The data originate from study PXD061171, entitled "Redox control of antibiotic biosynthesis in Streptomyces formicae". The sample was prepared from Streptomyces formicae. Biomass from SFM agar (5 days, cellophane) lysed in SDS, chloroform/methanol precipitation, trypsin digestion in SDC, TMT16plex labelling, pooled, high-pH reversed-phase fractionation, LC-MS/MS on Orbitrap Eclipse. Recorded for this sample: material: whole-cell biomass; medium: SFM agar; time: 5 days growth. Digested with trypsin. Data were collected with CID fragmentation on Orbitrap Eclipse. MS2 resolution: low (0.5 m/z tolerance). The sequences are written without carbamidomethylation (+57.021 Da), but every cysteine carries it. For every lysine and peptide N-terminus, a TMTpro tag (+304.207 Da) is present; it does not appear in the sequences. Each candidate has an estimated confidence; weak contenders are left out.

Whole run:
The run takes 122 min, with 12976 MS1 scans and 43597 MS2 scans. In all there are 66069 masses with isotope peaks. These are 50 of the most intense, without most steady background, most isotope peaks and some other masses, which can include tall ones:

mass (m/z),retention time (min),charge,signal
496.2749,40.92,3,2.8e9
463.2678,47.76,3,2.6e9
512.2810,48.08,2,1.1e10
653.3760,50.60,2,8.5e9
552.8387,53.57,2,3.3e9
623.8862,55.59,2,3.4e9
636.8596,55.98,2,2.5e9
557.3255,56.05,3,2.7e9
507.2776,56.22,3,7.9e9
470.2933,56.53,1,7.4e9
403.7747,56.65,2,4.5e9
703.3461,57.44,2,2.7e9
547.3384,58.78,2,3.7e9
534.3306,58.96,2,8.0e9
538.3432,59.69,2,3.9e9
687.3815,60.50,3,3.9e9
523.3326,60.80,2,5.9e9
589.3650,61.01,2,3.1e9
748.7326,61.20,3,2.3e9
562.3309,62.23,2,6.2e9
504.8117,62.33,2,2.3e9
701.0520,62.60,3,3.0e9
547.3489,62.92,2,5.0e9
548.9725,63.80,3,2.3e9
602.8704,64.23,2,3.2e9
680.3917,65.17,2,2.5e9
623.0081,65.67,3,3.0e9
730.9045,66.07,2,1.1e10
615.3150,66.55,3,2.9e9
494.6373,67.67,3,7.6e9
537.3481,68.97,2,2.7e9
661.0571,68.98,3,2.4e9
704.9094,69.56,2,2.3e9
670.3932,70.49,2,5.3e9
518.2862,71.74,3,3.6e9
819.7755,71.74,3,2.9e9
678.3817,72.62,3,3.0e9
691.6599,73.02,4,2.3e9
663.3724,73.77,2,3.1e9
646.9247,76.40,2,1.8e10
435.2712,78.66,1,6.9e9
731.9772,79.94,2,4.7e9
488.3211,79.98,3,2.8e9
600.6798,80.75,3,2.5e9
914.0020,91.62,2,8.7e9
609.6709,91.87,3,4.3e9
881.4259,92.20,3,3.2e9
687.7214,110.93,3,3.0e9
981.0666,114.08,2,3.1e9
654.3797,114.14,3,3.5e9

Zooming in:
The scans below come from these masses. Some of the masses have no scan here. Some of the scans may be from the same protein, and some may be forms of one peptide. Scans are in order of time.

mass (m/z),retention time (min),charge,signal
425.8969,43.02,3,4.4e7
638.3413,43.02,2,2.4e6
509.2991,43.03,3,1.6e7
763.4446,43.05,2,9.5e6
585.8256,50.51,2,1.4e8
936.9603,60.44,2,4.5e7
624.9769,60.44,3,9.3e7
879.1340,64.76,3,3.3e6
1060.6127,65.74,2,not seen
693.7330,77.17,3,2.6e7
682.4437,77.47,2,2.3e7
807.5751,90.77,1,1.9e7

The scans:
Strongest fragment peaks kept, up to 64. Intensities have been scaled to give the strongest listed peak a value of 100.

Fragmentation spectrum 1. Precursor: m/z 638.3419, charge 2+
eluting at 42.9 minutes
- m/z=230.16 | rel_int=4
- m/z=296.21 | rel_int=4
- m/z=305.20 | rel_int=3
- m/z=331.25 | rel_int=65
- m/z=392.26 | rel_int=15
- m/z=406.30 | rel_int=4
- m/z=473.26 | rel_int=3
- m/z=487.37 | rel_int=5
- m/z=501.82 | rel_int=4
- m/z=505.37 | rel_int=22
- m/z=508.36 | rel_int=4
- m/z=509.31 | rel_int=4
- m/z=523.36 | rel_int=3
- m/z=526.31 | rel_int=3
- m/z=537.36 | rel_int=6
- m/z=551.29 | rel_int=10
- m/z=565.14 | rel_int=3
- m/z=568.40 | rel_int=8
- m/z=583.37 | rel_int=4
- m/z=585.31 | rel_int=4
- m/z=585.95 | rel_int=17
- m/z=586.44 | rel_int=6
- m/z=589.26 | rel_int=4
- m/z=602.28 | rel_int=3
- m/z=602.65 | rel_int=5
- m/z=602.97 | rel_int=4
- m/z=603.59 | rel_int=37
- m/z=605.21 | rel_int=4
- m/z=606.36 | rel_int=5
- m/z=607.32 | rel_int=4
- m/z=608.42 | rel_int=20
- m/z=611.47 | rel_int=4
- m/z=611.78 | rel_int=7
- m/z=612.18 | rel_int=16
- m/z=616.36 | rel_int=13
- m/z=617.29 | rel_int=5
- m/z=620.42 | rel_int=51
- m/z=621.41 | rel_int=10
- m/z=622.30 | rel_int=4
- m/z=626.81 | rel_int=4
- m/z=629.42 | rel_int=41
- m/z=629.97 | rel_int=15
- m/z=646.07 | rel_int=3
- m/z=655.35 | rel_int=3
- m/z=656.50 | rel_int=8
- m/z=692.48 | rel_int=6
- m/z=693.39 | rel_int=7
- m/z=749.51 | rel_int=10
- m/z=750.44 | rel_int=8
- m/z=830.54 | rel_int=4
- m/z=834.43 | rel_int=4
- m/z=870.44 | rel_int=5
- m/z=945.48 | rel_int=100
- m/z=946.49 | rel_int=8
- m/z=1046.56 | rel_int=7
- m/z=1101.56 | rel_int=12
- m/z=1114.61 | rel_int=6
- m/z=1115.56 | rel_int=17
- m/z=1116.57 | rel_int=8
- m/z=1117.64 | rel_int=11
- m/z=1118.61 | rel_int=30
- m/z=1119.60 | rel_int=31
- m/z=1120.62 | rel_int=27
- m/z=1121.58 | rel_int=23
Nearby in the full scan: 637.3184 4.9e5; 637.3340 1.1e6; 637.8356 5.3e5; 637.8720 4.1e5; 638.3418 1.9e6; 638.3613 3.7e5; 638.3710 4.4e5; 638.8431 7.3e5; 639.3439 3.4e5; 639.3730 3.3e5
Proposed peptide: TTWHDGVR [strong, 90%]
Fragment annotation:
y3: 331.25
b1: 406.30
b7^2+: 551.29
y5: 583.37
p-18^2+: 629.42
b3: 693.39
b4: 830.54
y7: 870.44
b5: 945.48
b5 isotope: 946.49
b7: 1101.56

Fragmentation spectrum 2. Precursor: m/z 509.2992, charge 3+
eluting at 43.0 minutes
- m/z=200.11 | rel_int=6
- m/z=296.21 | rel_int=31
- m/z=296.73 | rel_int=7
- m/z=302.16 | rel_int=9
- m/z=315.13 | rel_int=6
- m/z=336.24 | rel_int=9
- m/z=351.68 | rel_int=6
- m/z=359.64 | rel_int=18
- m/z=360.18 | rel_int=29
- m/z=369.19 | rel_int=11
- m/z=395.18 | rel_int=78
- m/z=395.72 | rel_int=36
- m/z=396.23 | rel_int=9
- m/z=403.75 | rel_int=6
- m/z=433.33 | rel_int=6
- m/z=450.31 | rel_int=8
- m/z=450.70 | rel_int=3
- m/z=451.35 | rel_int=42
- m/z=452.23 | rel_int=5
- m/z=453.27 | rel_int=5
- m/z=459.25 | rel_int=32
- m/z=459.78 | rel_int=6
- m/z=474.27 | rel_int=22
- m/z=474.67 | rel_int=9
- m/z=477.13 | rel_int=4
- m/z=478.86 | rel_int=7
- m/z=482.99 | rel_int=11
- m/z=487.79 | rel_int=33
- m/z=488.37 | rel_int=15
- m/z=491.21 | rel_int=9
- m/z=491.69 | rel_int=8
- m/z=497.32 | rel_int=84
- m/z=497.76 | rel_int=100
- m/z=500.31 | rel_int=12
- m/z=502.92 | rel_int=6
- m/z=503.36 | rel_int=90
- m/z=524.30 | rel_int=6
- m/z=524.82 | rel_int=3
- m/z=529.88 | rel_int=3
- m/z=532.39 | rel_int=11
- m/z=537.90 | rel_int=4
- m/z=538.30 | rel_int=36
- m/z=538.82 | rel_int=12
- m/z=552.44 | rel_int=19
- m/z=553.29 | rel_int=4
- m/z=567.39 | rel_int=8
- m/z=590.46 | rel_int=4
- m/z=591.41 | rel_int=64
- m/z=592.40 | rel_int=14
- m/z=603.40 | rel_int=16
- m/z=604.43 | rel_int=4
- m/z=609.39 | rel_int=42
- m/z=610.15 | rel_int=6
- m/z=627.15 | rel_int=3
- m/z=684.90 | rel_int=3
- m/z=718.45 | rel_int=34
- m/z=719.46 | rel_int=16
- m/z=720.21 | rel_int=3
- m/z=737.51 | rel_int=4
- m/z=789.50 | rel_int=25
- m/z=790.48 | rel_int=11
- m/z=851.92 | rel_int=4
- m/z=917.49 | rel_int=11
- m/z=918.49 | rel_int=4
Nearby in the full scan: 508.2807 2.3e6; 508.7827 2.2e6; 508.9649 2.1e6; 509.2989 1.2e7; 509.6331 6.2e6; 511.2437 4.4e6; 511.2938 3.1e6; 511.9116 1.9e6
Proposed peptide: QVADAQGTK [very strong, 99%]
Fragment annotation:
b4^2+: 359.64
y4^2+: 369.19
b5^2+: 395.18
b6-18^2+: 450.31
y1: 451.35
y1 isotope: 452.23
b6^2+: 459.25
b7-18^2+: 478.86
b7^2+: 487.79
y7^2+: 497.76
p-18^3+: 503.36
b2: 532.39
b8^2+: 538.30
y2: 552.44
y2 isotope: 553.29
y3-18: 591.41
b3: 603.40
b3 isotope: 604.43
y3: 609.39
b4: 718.45
b4 isotope: 719.46
y4: 737.51
b5: 789.50
b5 isotope: 790.48
b6: 917.49
b6 isotope: 918.49

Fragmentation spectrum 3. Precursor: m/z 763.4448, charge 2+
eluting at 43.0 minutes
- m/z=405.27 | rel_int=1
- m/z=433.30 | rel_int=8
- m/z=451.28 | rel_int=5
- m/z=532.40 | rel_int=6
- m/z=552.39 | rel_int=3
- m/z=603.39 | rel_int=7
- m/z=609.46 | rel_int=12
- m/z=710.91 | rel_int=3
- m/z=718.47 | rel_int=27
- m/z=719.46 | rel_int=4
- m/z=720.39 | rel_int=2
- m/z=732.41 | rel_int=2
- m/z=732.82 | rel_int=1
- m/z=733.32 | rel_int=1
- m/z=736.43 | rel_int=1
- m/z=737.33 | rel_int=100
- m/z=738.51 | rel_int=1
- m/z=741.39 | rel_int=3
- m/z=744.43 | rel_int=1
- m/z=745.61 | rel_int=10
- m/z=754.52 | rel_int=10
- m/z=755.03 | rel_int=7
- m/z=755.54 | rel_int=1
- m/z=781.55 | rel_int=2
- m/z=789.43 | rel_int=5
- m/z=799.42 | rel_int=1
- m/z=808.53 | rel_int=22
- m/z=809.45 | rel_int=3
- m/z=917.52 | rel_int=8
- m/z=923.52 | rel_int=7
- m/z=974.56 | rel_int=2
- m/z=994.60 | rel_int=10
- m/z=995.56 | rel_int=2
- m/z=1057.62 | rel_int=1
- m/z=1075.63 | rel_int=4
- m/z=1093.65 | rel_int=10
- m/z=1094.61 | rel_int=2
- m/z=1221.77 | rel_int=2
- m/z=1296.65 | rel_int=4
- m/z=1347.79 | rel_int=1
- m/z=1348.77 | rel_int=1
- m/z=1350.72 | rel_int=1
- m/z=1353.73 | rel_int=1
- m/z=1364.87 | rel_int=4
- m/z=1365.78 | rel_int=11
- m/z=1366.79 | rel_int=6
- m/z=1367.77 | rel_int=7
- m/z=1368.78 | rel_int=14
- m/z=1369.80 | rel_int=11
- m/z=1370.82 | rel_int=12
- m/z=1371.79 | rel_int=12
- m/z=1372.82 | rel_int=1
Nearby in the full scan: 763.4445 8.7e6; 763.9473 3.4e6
Same neutral mass as scan 2, in a different charge state and at about the same time. Recurring here: scan 2's b3, b4, b5, b6, y1, y2, y3 and y4.
Proposed peptide: QVADAQGTK [very strong, 99%]
Fragment annotation:
a1: 405.27
y1: 451.28
b2: 532.40
y2: 552.39
b3: 603.39
y3: 609.46
b4: 718.47
y4: 737.33
y4 isotope: 738.51
p-18^2+: 754.52
b5: 789.43
y5: 808.53
y5 isotope: 809.45
b6: 917.52
y6: 923.52
b7: 974.56
y7: 994.60
y7 isotope: 995.56
b8-18: 1057.62
y8: 1093.65
y8 isotope: 1094.61

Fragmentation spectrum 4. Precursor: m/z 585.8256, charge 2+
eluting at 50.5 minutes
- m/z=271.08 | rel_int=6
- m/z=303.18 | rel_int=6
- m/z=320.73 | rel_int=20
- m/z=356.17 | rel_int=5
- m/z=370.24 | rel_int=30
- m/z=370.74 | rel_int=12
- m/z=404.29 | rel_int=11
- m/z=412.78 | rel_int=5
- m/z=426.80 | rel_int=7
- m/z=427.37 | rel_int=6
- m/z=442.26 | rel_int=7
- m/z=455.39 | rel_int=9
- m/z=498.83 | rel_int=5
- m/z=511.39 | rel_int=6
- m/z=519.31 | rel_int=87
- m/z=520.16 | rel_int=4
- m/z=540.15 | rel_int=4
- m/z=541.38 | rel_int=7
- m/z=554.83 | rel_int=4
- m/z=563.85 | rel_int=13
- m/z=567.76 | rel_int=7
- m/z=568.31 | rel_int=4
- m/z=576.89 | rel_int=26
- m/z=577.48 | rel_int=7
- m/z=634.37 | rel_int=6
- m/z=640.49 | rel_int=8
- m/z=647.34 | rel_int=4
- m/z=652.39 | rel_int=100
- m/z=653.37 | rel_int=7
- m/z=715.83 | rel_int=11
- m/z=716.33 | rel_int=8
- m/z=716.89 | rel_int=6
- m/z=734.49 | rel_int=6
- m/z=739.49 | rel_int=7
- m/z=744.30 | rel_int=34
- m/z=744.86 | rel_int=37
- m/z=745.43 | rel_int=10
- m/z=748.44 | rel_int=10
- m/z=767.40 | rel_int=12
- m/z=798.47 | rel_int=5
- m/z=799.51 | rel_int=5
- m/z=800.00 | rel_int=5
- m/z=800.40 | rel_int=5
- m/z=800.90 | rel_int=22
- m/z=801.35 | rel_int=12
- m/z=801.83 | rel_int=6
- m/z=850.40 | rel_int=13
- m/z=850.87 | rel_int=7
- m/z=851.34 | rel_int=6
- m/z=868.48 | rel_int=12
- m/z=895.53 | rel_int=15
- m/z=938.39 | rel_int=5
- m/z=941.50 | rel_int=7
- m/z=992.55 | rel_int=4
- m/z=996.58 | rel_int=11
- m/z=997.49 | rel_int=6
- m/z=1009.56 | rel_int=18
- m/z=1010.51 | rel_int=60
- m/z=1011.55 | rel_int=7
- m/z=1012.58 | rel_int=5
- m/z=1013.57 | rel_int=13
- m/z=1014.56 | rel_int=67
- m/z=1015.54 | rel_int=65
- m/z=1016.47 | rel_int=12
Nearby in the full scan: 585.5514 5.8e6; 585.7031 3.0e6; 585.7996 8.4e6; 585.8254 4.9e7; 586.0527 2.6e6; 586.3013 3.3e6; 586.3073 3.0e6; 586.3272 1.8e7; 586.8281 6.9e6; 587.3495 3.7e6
Proposed peptide: VDQTFTR [very strong, 98%]
Fragment annotation:
b1: 404.29
b2: 519.31
b2 isotope: 520.16
p-18^2+: 576.89
y5-18: 634.37
b3: 647.34
y5: 652.39
y5 isotope: 653.37
b4: 748.44
y6: 767.40
b5: 895.53
b6: 996.58
b6 isotope: 997.49

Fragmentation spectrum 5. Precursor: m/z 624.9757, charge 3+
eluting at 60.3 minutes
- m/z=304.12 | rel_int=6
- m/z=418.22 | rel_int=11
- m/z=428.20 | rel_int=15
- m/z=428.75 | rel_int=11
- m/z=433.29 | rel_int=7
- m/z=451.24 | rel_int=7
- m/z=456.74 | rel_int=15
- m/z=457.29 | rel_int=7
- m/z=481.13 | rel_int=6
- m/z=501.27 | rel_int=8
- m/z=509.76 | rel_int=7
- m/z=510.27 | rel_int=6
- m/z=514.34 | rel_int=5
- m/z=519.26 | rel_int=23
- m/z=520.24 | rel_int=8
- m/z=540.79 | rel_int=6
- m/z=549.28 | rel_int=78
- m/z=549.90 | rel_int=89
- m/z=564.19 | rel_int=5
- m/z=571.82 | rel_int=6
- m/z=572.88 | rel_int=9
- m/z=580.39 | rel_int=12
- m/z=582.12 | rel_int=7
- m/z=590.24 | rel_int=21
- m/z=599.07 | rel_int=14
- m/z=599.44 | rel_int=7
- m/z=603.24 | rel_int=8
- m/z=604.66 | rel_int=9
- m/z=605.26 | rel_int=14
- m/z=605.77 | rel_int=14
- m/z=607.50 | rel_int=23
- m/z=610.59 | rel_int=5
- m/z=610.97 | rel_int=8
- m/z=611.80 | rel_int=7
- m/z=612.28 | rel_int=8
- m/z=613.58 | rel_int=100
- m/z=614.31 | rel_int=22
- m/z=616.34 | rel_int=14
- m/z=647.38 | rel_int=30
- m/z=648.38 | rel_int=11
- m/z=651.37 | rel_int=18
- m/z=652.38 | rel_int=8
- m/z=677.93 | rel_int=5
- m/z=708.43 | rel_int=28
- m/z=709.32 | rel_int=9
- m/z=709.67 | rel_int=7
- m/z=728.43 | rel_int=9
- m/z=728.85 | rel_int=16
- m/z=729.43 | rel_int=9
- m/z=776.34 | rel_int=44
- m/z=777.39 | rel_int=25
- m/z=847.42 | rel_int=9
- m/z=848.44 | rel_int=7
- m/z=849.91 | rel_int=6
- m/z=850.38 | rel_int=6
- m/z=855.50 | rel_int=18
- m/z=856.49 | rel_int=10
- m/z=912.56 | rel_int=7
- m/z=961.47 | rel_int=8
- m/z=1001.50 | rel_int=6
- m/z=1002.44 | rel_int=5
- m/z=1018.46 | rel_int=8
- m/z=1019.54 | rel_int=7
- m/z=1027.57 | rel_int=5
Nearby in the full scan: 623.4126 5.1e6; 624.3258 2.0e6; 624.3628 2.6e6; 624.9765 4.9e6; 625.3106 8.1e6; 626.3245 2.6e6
Proposed peptide: QFAGFGNAEQTNER [very strong, 99%]
Fragment annotation:
y2: 304.12
y3: 418.22
b1: 433.29
y9^2+: 509.76
y4: 519.26
y4 isotope: 520.24
b8^2+: 549.28
b2: 580.39
b9^2+: 613.58
y5: 647.38
y5 isotope: 648.38
b3: 651.37
b3 isotope: 652.38
b10^2+: 677.93
b4: 708.43
b4 isotope: 709.32
b11^2+: 728.85
y6: 776.34
y6 isotope: 777.39
y7: 847.42
b13^2+: 849.91
b5: 855.50
b5 isotope: 856.49
b6: 912.56
y8: 961.47
y9: 1018.46
y9 isotope: 1019.54

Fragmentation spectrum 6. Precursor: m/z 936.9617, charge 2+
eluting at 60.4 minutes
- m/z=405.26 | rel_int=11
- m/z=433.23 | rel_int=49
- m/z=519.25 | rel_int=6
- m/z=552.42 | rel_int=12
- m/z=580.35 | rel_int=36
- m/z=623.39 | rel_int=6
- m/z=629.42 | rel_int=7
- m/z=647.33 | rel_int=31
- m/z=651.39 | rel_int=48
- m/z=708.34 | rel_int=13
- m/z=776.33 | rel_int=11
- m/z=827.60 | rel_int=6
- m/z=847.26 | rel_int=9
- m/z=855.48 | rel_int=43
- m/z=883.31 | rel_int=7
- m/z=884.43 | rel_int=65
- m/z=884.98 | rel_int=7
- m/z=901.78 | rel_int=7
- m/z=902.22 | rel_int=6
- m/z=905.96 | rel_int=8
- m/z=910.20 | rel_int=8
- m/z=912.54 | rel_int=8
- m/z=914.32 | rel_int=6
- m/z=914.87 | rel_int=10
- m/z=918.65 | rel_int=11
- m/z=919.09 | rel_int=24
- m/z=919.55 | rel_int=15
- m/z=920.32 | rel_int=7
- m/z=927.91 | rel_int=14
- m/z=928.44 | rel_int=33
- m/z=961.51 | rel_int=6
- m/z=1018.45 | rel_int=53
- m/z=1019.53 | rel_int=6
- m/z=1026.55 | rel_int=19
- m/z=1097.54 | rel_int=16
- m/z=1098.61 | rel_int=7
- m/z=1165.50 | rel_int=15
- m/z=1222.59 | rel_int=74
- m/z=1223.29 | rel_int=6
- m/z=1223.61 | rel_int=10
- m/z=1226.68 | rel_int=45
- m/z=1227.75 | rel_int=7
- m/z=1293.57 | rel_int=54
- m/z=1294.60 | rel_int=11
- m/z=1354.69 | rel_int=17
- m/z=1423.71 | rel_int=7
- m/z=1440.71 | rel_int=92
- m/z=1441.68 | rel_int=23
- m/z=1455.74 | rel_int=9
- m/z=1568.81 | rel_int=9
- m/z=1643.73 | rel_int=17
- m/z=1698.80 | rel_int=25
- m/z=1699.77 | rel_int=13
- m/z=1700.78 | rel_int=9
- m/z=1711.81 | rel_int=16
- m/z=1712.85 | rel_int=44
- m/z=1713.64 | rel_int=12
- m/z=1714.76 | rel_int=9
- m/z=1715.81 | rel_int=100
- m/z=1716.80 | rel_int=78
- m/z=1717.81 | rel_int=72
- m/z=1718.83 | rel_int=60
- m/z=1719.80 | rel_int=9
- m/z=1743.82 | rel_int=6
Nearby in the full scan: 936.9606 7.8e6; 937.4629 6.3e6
Same neutral mass as scan 5, at another charge and at about the same time. Shared peaks include that scan's b5, b6, y4, y5, y6, y7, y8 and y9.
Proposed peptide: QFAGFGNAEQTNER [very strong, 99%]
Fragment annotation:
a1: 405.26
b1: 433.23
y4: 519.25
a2: 552.42
b2: 580.35
a3: 623.39
y5-18: 629.42
y5: 647.33
b3: 651.39
b4: 708.34
y6: 776.33
a5: 827.60
y7: 847.26
b5: 855.48
b6: 912.54
p-18^2+: 928.44
y8: 961.51
y9: 1018.45
y9 isotope: 1019.53
b7: 1026.55
b8: 1097.54
b8 isotope: 1098.61
y10: 1165.50
y11: 1222.59
b9: 1226.68
b9 isotope: 1227.75
y12: 1293.57
y12 isotope: 1294.60
b10: 1354.69
y13-17: 1423.71
y13: 1440.71
y13 isotope: 1441.68
b11: 1455.74
b13: 1698.80
b13 isotope: 1699.77

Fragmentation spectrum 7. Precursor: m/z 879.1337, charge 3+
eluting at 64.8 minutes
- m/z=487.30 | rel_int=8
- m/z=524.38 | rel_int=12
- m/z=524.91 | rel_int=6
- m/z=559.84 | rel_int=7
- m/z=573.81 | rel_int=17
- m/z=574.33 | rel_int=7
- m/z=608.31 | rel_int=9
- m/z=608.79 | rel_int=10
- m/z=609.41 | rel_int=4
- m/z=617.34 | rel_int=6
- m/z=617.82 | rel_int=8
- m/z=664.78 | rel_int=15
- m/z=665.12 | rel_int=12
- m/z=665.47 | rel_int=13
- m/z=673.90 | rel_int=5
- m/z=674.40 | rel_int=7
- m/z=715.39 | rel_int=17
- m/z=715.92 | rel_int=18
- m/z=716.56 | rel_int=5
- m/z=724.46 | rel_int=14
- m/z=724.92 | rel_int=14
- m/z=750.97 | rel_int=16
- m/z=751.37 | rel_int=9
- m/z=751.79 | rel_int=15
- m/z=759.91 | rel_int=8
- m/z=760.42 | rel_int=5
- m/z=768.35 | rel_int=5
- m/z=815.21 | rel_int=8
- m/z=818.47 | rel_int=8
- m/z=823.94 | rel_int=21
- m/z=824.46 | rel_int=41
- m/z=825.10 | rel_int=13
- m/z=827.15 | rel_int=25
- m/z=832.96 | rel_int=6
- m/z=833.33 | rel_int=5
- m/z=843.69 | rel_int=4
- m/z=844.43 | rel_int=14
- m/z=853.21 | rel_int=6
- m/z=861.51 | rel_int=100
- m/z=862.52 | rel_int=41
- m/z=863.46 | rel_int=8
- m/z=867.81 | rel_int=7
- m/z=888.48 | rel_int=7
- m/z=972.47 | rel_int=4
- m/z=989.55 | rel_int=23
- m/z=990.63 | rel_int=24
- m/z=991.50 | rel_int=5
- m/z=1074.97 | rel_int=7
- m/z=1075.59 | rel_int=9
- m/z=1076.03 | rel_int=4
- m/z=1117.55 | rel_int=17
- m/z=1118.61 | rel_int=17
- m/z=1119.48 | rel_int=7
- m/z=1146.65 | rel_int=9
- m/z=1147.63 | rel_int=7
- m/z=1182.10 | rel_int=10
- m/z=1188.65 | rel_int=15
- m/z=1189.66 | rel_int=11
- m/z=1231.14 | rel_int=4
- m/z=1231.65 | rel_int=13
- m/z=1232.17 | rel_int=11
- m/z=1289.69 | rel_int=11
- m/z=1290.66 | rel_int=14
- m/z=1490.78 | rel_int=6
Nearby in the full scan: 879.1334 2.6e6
Proposed peptide: FHTQTAGVSLTAQQPYNNVVR [very strong, 99%]
Fragment annotation:
y4: 487.30
b7^2+: 524.38
b8^2+: 573.81
b9^2+: 617.34
b10-18^2+: 665.12
b10^2+: 673.90
b11-18^2+: 715.39
b11^2+: 724.46
b12-18^2+: 750.97
b12^2+: 759.91
b4: 818.47
y7-17: 844.43
y7: 861.51
y7 isotope: 862.52
y8: 989.55
b6: 990.63
b6 isotope: 991.50
y9: 1117.55
b8: 1146.65
b8 isotope: 1147.63
b19^2+: 1182.10
y10: 1188.65
y10 isotope: 1189.66
b20^2+: 1231.14
y11: 1289.69

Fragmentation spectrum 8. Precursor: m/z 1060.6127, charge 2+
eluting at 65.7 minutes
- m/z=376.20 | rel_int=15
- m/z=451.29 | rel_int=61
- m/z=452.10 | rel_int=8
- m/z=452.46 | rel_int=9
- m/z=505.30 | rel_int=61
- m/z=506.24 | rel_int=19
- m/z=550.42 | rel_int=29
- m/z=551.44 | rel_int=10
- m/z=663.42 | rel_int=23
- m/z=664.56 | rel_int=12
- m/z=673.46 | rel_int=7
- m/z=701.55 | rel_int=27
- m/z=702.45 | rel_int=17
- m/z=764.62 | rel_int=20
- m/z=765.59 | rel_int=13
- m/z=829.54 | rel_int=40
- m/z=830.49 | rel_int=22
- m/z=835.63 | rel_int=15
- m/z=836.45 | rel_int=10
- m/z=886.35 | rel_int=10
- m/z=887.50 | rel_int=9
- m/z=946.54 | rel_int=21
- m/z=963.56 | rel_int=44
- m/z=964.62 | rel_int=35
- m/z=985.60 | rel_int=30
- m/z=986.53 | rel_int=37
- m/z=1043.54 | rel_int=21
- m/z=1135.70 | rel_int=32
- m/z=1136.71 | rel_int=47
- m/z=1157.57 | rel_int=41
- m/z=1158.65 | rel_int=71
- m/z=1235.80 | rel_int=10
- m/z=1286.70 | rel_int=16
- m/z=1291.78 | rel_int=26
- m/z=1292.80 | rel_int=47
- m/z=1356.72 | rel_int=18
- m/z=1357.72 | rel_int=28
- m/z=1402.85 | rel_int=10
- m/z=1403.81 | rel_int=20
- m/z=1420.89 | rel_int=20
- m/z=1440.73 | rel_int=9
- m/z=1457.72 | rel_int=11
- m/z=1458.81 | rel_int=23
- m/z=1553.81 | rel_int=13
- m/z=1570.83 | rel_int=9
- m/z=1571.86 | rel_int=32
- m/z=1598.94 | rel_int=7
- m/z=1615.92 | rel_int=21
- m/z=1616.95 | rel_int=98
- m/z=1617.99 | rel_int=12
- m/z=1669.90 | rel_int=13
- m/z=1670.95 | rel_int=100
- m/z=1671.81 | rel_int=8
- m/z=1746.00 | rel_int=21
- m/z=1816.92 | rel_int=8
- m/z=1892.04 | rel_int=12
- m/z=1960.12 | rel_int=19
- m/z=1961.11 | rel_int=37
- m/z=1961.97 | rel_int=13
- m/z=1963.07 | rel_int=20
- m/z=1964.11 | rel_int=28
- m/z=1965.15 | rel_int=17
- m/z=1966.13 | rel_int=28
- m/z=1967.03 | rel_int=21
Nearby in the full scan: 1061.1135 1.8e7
Proposed peptide: AEPVQGVGDQATLVK [very strong, 99%]
Fragment annotation:
b1: 376.20
y1: 451.29
y1 isotope: 452.10
b2: 505.30
b2 isotope: 506.24
y2: 550.42
y2 isotope: 551.44
y3: 663.42
y3 isotope: 664.56
a4: 673.46
b4 or y11-18^2+: 701.55
y4: 764.62
b5: 829.54
b5 isotope: 830.49
y5: 835.63
y5 isotope: 836.45
y6-17: 946.54
y6: 963.56
b7: 985.60
y8: 1135.70
b9: 1157.57
y10: 1291.78
b11: 1356.72
y11-17: 1402.85
b12-17: 1440.73
b12: 1457.72
b13-17: 1553.81
b13: 1570.83
y13-17: 1598.94
y13: 1615.92
b14: 1669.90

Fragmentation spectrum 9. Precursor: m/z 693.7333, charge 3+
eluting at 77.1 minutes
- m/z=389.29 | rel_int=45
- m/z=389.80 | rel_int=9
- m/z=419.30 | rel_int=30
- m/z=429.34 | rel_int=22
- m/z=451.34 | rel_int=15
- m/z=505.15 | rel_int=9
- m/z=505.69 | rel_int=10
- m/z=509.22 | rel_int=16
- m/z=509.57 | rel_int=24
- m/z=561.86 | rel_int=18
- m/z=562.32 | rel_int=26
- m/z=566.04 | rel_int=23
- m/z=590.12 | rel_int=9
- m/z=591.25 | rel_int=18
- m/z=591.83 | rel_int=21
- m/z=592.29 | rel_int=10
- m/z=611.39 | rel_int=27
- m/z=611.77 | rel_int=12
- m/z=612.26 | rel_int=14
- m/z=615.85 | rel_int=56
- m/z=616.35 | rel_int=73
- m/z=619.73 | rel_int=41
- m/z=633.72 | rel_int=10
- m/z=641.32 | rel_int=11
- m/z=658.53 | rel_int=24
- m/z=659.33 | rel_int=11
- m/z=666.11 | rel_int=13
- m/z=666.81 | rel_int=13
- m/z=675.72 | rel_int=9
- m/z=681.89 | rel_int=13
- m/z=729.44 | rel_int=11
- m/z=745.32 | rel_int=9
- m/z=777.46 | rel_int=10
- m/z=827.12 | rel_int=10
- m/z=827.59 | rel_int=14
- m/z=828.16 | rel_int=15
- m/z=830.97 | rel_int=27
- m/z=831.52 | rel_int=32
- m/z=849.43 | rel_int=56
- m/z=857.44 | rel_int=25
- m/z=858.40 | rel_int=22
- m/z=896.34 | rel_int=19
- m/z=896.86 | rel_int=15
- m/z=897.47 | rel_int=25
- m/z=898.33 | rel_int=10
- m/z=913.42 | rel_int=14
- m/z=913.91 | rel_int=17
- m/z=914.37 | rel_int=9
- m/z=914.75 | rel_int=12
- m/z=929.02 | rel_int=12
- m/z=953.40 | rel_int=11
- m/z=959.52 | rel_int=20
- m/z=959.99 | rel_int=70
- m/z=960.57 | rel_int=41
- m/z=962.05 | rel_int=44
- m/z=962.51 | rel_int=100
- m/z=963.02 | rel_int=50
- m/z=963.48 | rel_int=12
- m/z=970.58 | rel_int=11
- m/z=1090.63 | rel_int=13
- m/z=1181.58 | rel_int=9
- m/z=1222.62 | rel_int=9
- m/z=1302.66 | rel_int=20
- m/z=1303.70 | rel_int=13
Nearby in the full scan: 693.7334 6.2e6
Proposed peptide: NPFADAGLPDGLRK [strong, 90%]
Fragment annotation:
y4^2+: 389.29
b1: 419.30
y1: 451.34
y9^2+: 616.35
y4: 777.46
y13^2+: 830.97
b5: 849.43
b8: 1090.63
b10: 1302.66
b10 isotope: 1303.70

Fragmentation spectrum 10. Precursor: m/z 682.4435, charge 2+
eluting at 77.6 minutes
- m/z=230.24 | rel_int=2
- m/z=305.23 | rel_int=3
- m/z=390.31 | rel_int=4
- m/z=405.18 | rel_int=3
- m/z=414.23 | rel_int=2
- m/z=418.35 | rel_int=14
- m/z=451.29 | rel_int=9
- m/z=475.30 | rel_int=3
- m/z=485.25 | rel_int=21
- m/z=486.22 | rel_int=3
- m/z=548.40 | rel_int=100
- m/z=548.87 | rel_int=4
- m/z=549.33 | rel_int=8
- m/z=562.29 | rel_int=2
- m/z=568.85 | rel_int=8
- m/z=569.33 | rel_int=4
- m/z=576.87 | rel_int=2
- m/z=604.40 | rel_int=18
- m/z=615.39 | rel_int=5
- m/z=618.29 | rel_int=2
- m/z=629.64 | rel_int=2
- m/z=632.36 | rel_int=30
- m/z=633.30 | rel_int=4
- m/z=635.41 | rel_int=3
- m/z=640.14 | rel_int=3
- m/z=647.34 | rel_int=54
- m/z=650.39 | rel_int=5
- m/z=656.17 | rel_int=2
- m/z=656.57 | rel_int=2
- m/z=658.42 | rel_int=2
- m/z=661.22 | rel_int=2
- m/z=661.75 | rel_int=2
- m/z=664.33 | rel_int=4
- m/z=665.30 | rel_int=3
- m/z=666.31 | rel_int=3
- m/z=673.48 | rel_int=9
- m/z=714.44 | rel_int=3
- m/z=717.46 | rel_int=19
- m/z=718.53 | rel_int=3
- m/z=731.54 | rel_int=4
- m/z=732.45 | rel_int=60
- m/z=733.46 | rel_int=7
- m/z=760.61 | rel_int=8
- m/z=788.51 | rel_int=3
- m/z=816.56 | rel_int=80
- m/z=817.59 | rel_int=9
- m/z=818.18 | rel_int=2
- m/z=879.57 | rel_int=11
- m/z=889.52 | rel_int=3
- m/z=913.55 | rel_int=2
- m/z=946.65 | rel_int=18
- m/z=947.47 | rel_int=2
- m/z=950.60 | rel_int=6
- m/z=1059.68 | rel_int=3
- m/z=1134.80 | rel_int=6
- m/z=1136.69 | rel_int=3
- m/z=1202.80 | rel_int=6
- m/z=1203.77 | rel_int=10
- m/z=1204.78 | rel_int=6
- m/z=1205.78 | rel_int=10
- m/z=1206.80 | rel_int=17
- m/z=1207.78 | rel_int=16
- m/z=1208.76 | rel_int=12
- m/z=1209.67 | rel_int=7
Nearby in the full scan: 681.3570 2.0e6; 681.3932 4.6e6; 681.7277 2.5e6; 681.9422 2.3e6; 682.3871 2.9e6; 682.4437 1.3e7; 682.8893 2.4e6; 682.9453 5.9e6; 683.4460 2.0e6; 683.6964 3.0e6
Proposed peptide: LGELVPK [strong, 90%] or IGELVPK [very weak, 5%]
Fragment annotation (top candidate):
a1: 390.31
b1: 418.35
y1: 451.29
b2: 475.30
y2: 548.40
b3: 604.40
y3: 647.34
p-18^2+: 673.48
b4: 717.46
b4 isotope: 718.53
y4: 760.61
a5: 788.51
b5: 816.56
b5 isotope: 817.59
y5: 889.52
b6: 913.55
y6: 946.65
y6 isotope: 947.47

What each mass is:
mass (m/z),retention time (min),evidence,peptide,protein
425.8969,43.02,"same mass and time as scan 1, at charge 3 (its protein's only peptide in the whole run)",TTWHDGVR,Putative SimX4-like protein (A0A291QJW6) (rests on one peptide)
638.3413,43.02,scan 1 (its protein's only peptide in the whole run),TTWHDGVR,Putative SimX4-like protein (A0A291QJW6) (rests on one peptide)
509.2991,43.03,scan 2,QVADAQGTK,Secreted protein (A0A291QCS6)
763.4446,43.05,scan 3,QVADAQGTK,Secreted protein (A0A291QCS6)
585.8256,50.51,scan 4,VDQTFTR,Oxygenase (Secreted protein) (A0A291Q1Y9)
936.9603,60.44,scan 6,QFAGFGNAEQTNER,"Putative isobutyryl-CoA mutase, chain B (A0A291QGA9)"
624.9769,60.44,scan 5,QFAGFGNAEQTNER,"Putative isobutyryl-CoA mutase, chain B (A0A291QGA9)"
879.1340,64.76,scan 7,FHTQTAGVSLTAQQPYNNVVR,"Putative isobutyryl-CoA mutase, chain B (A0A291QGA9)"
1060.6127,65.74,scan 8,AEPVQGVGDQATLVK,Secreted protein (A0A291QCS6)
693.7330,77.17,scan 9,NPFADAGLPDGLRK,Oxygenase (Secreted protein) (A0A291Q1Y9)
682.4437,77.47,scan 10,LGELVPK,Secreted protein (A0A291QCS6)
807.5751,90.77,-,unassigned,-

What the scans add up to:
- Scans 2, 3, 8 and 10: 3 peptides of Secreted protein (KY5_4572c, A0A291QCS6). These scans cover residues 85-91, 156-164 and 171-185 of its 311 residues.
- Scans 4 and 9: 2 peptides of Oxygenase (Secreted protein) (KY5_0486c, A0A291Q1Y9). These scans cover residues 42-55 and 249-255 of its 339 residues.
- Scans 5, 6 and 7: 2 peptides of Putative isobutyryl-CoA mutase, chain B (KY5_5538, A0A291QGA9). These scans cover residues 79-92 and 319-339 of its 566 residues.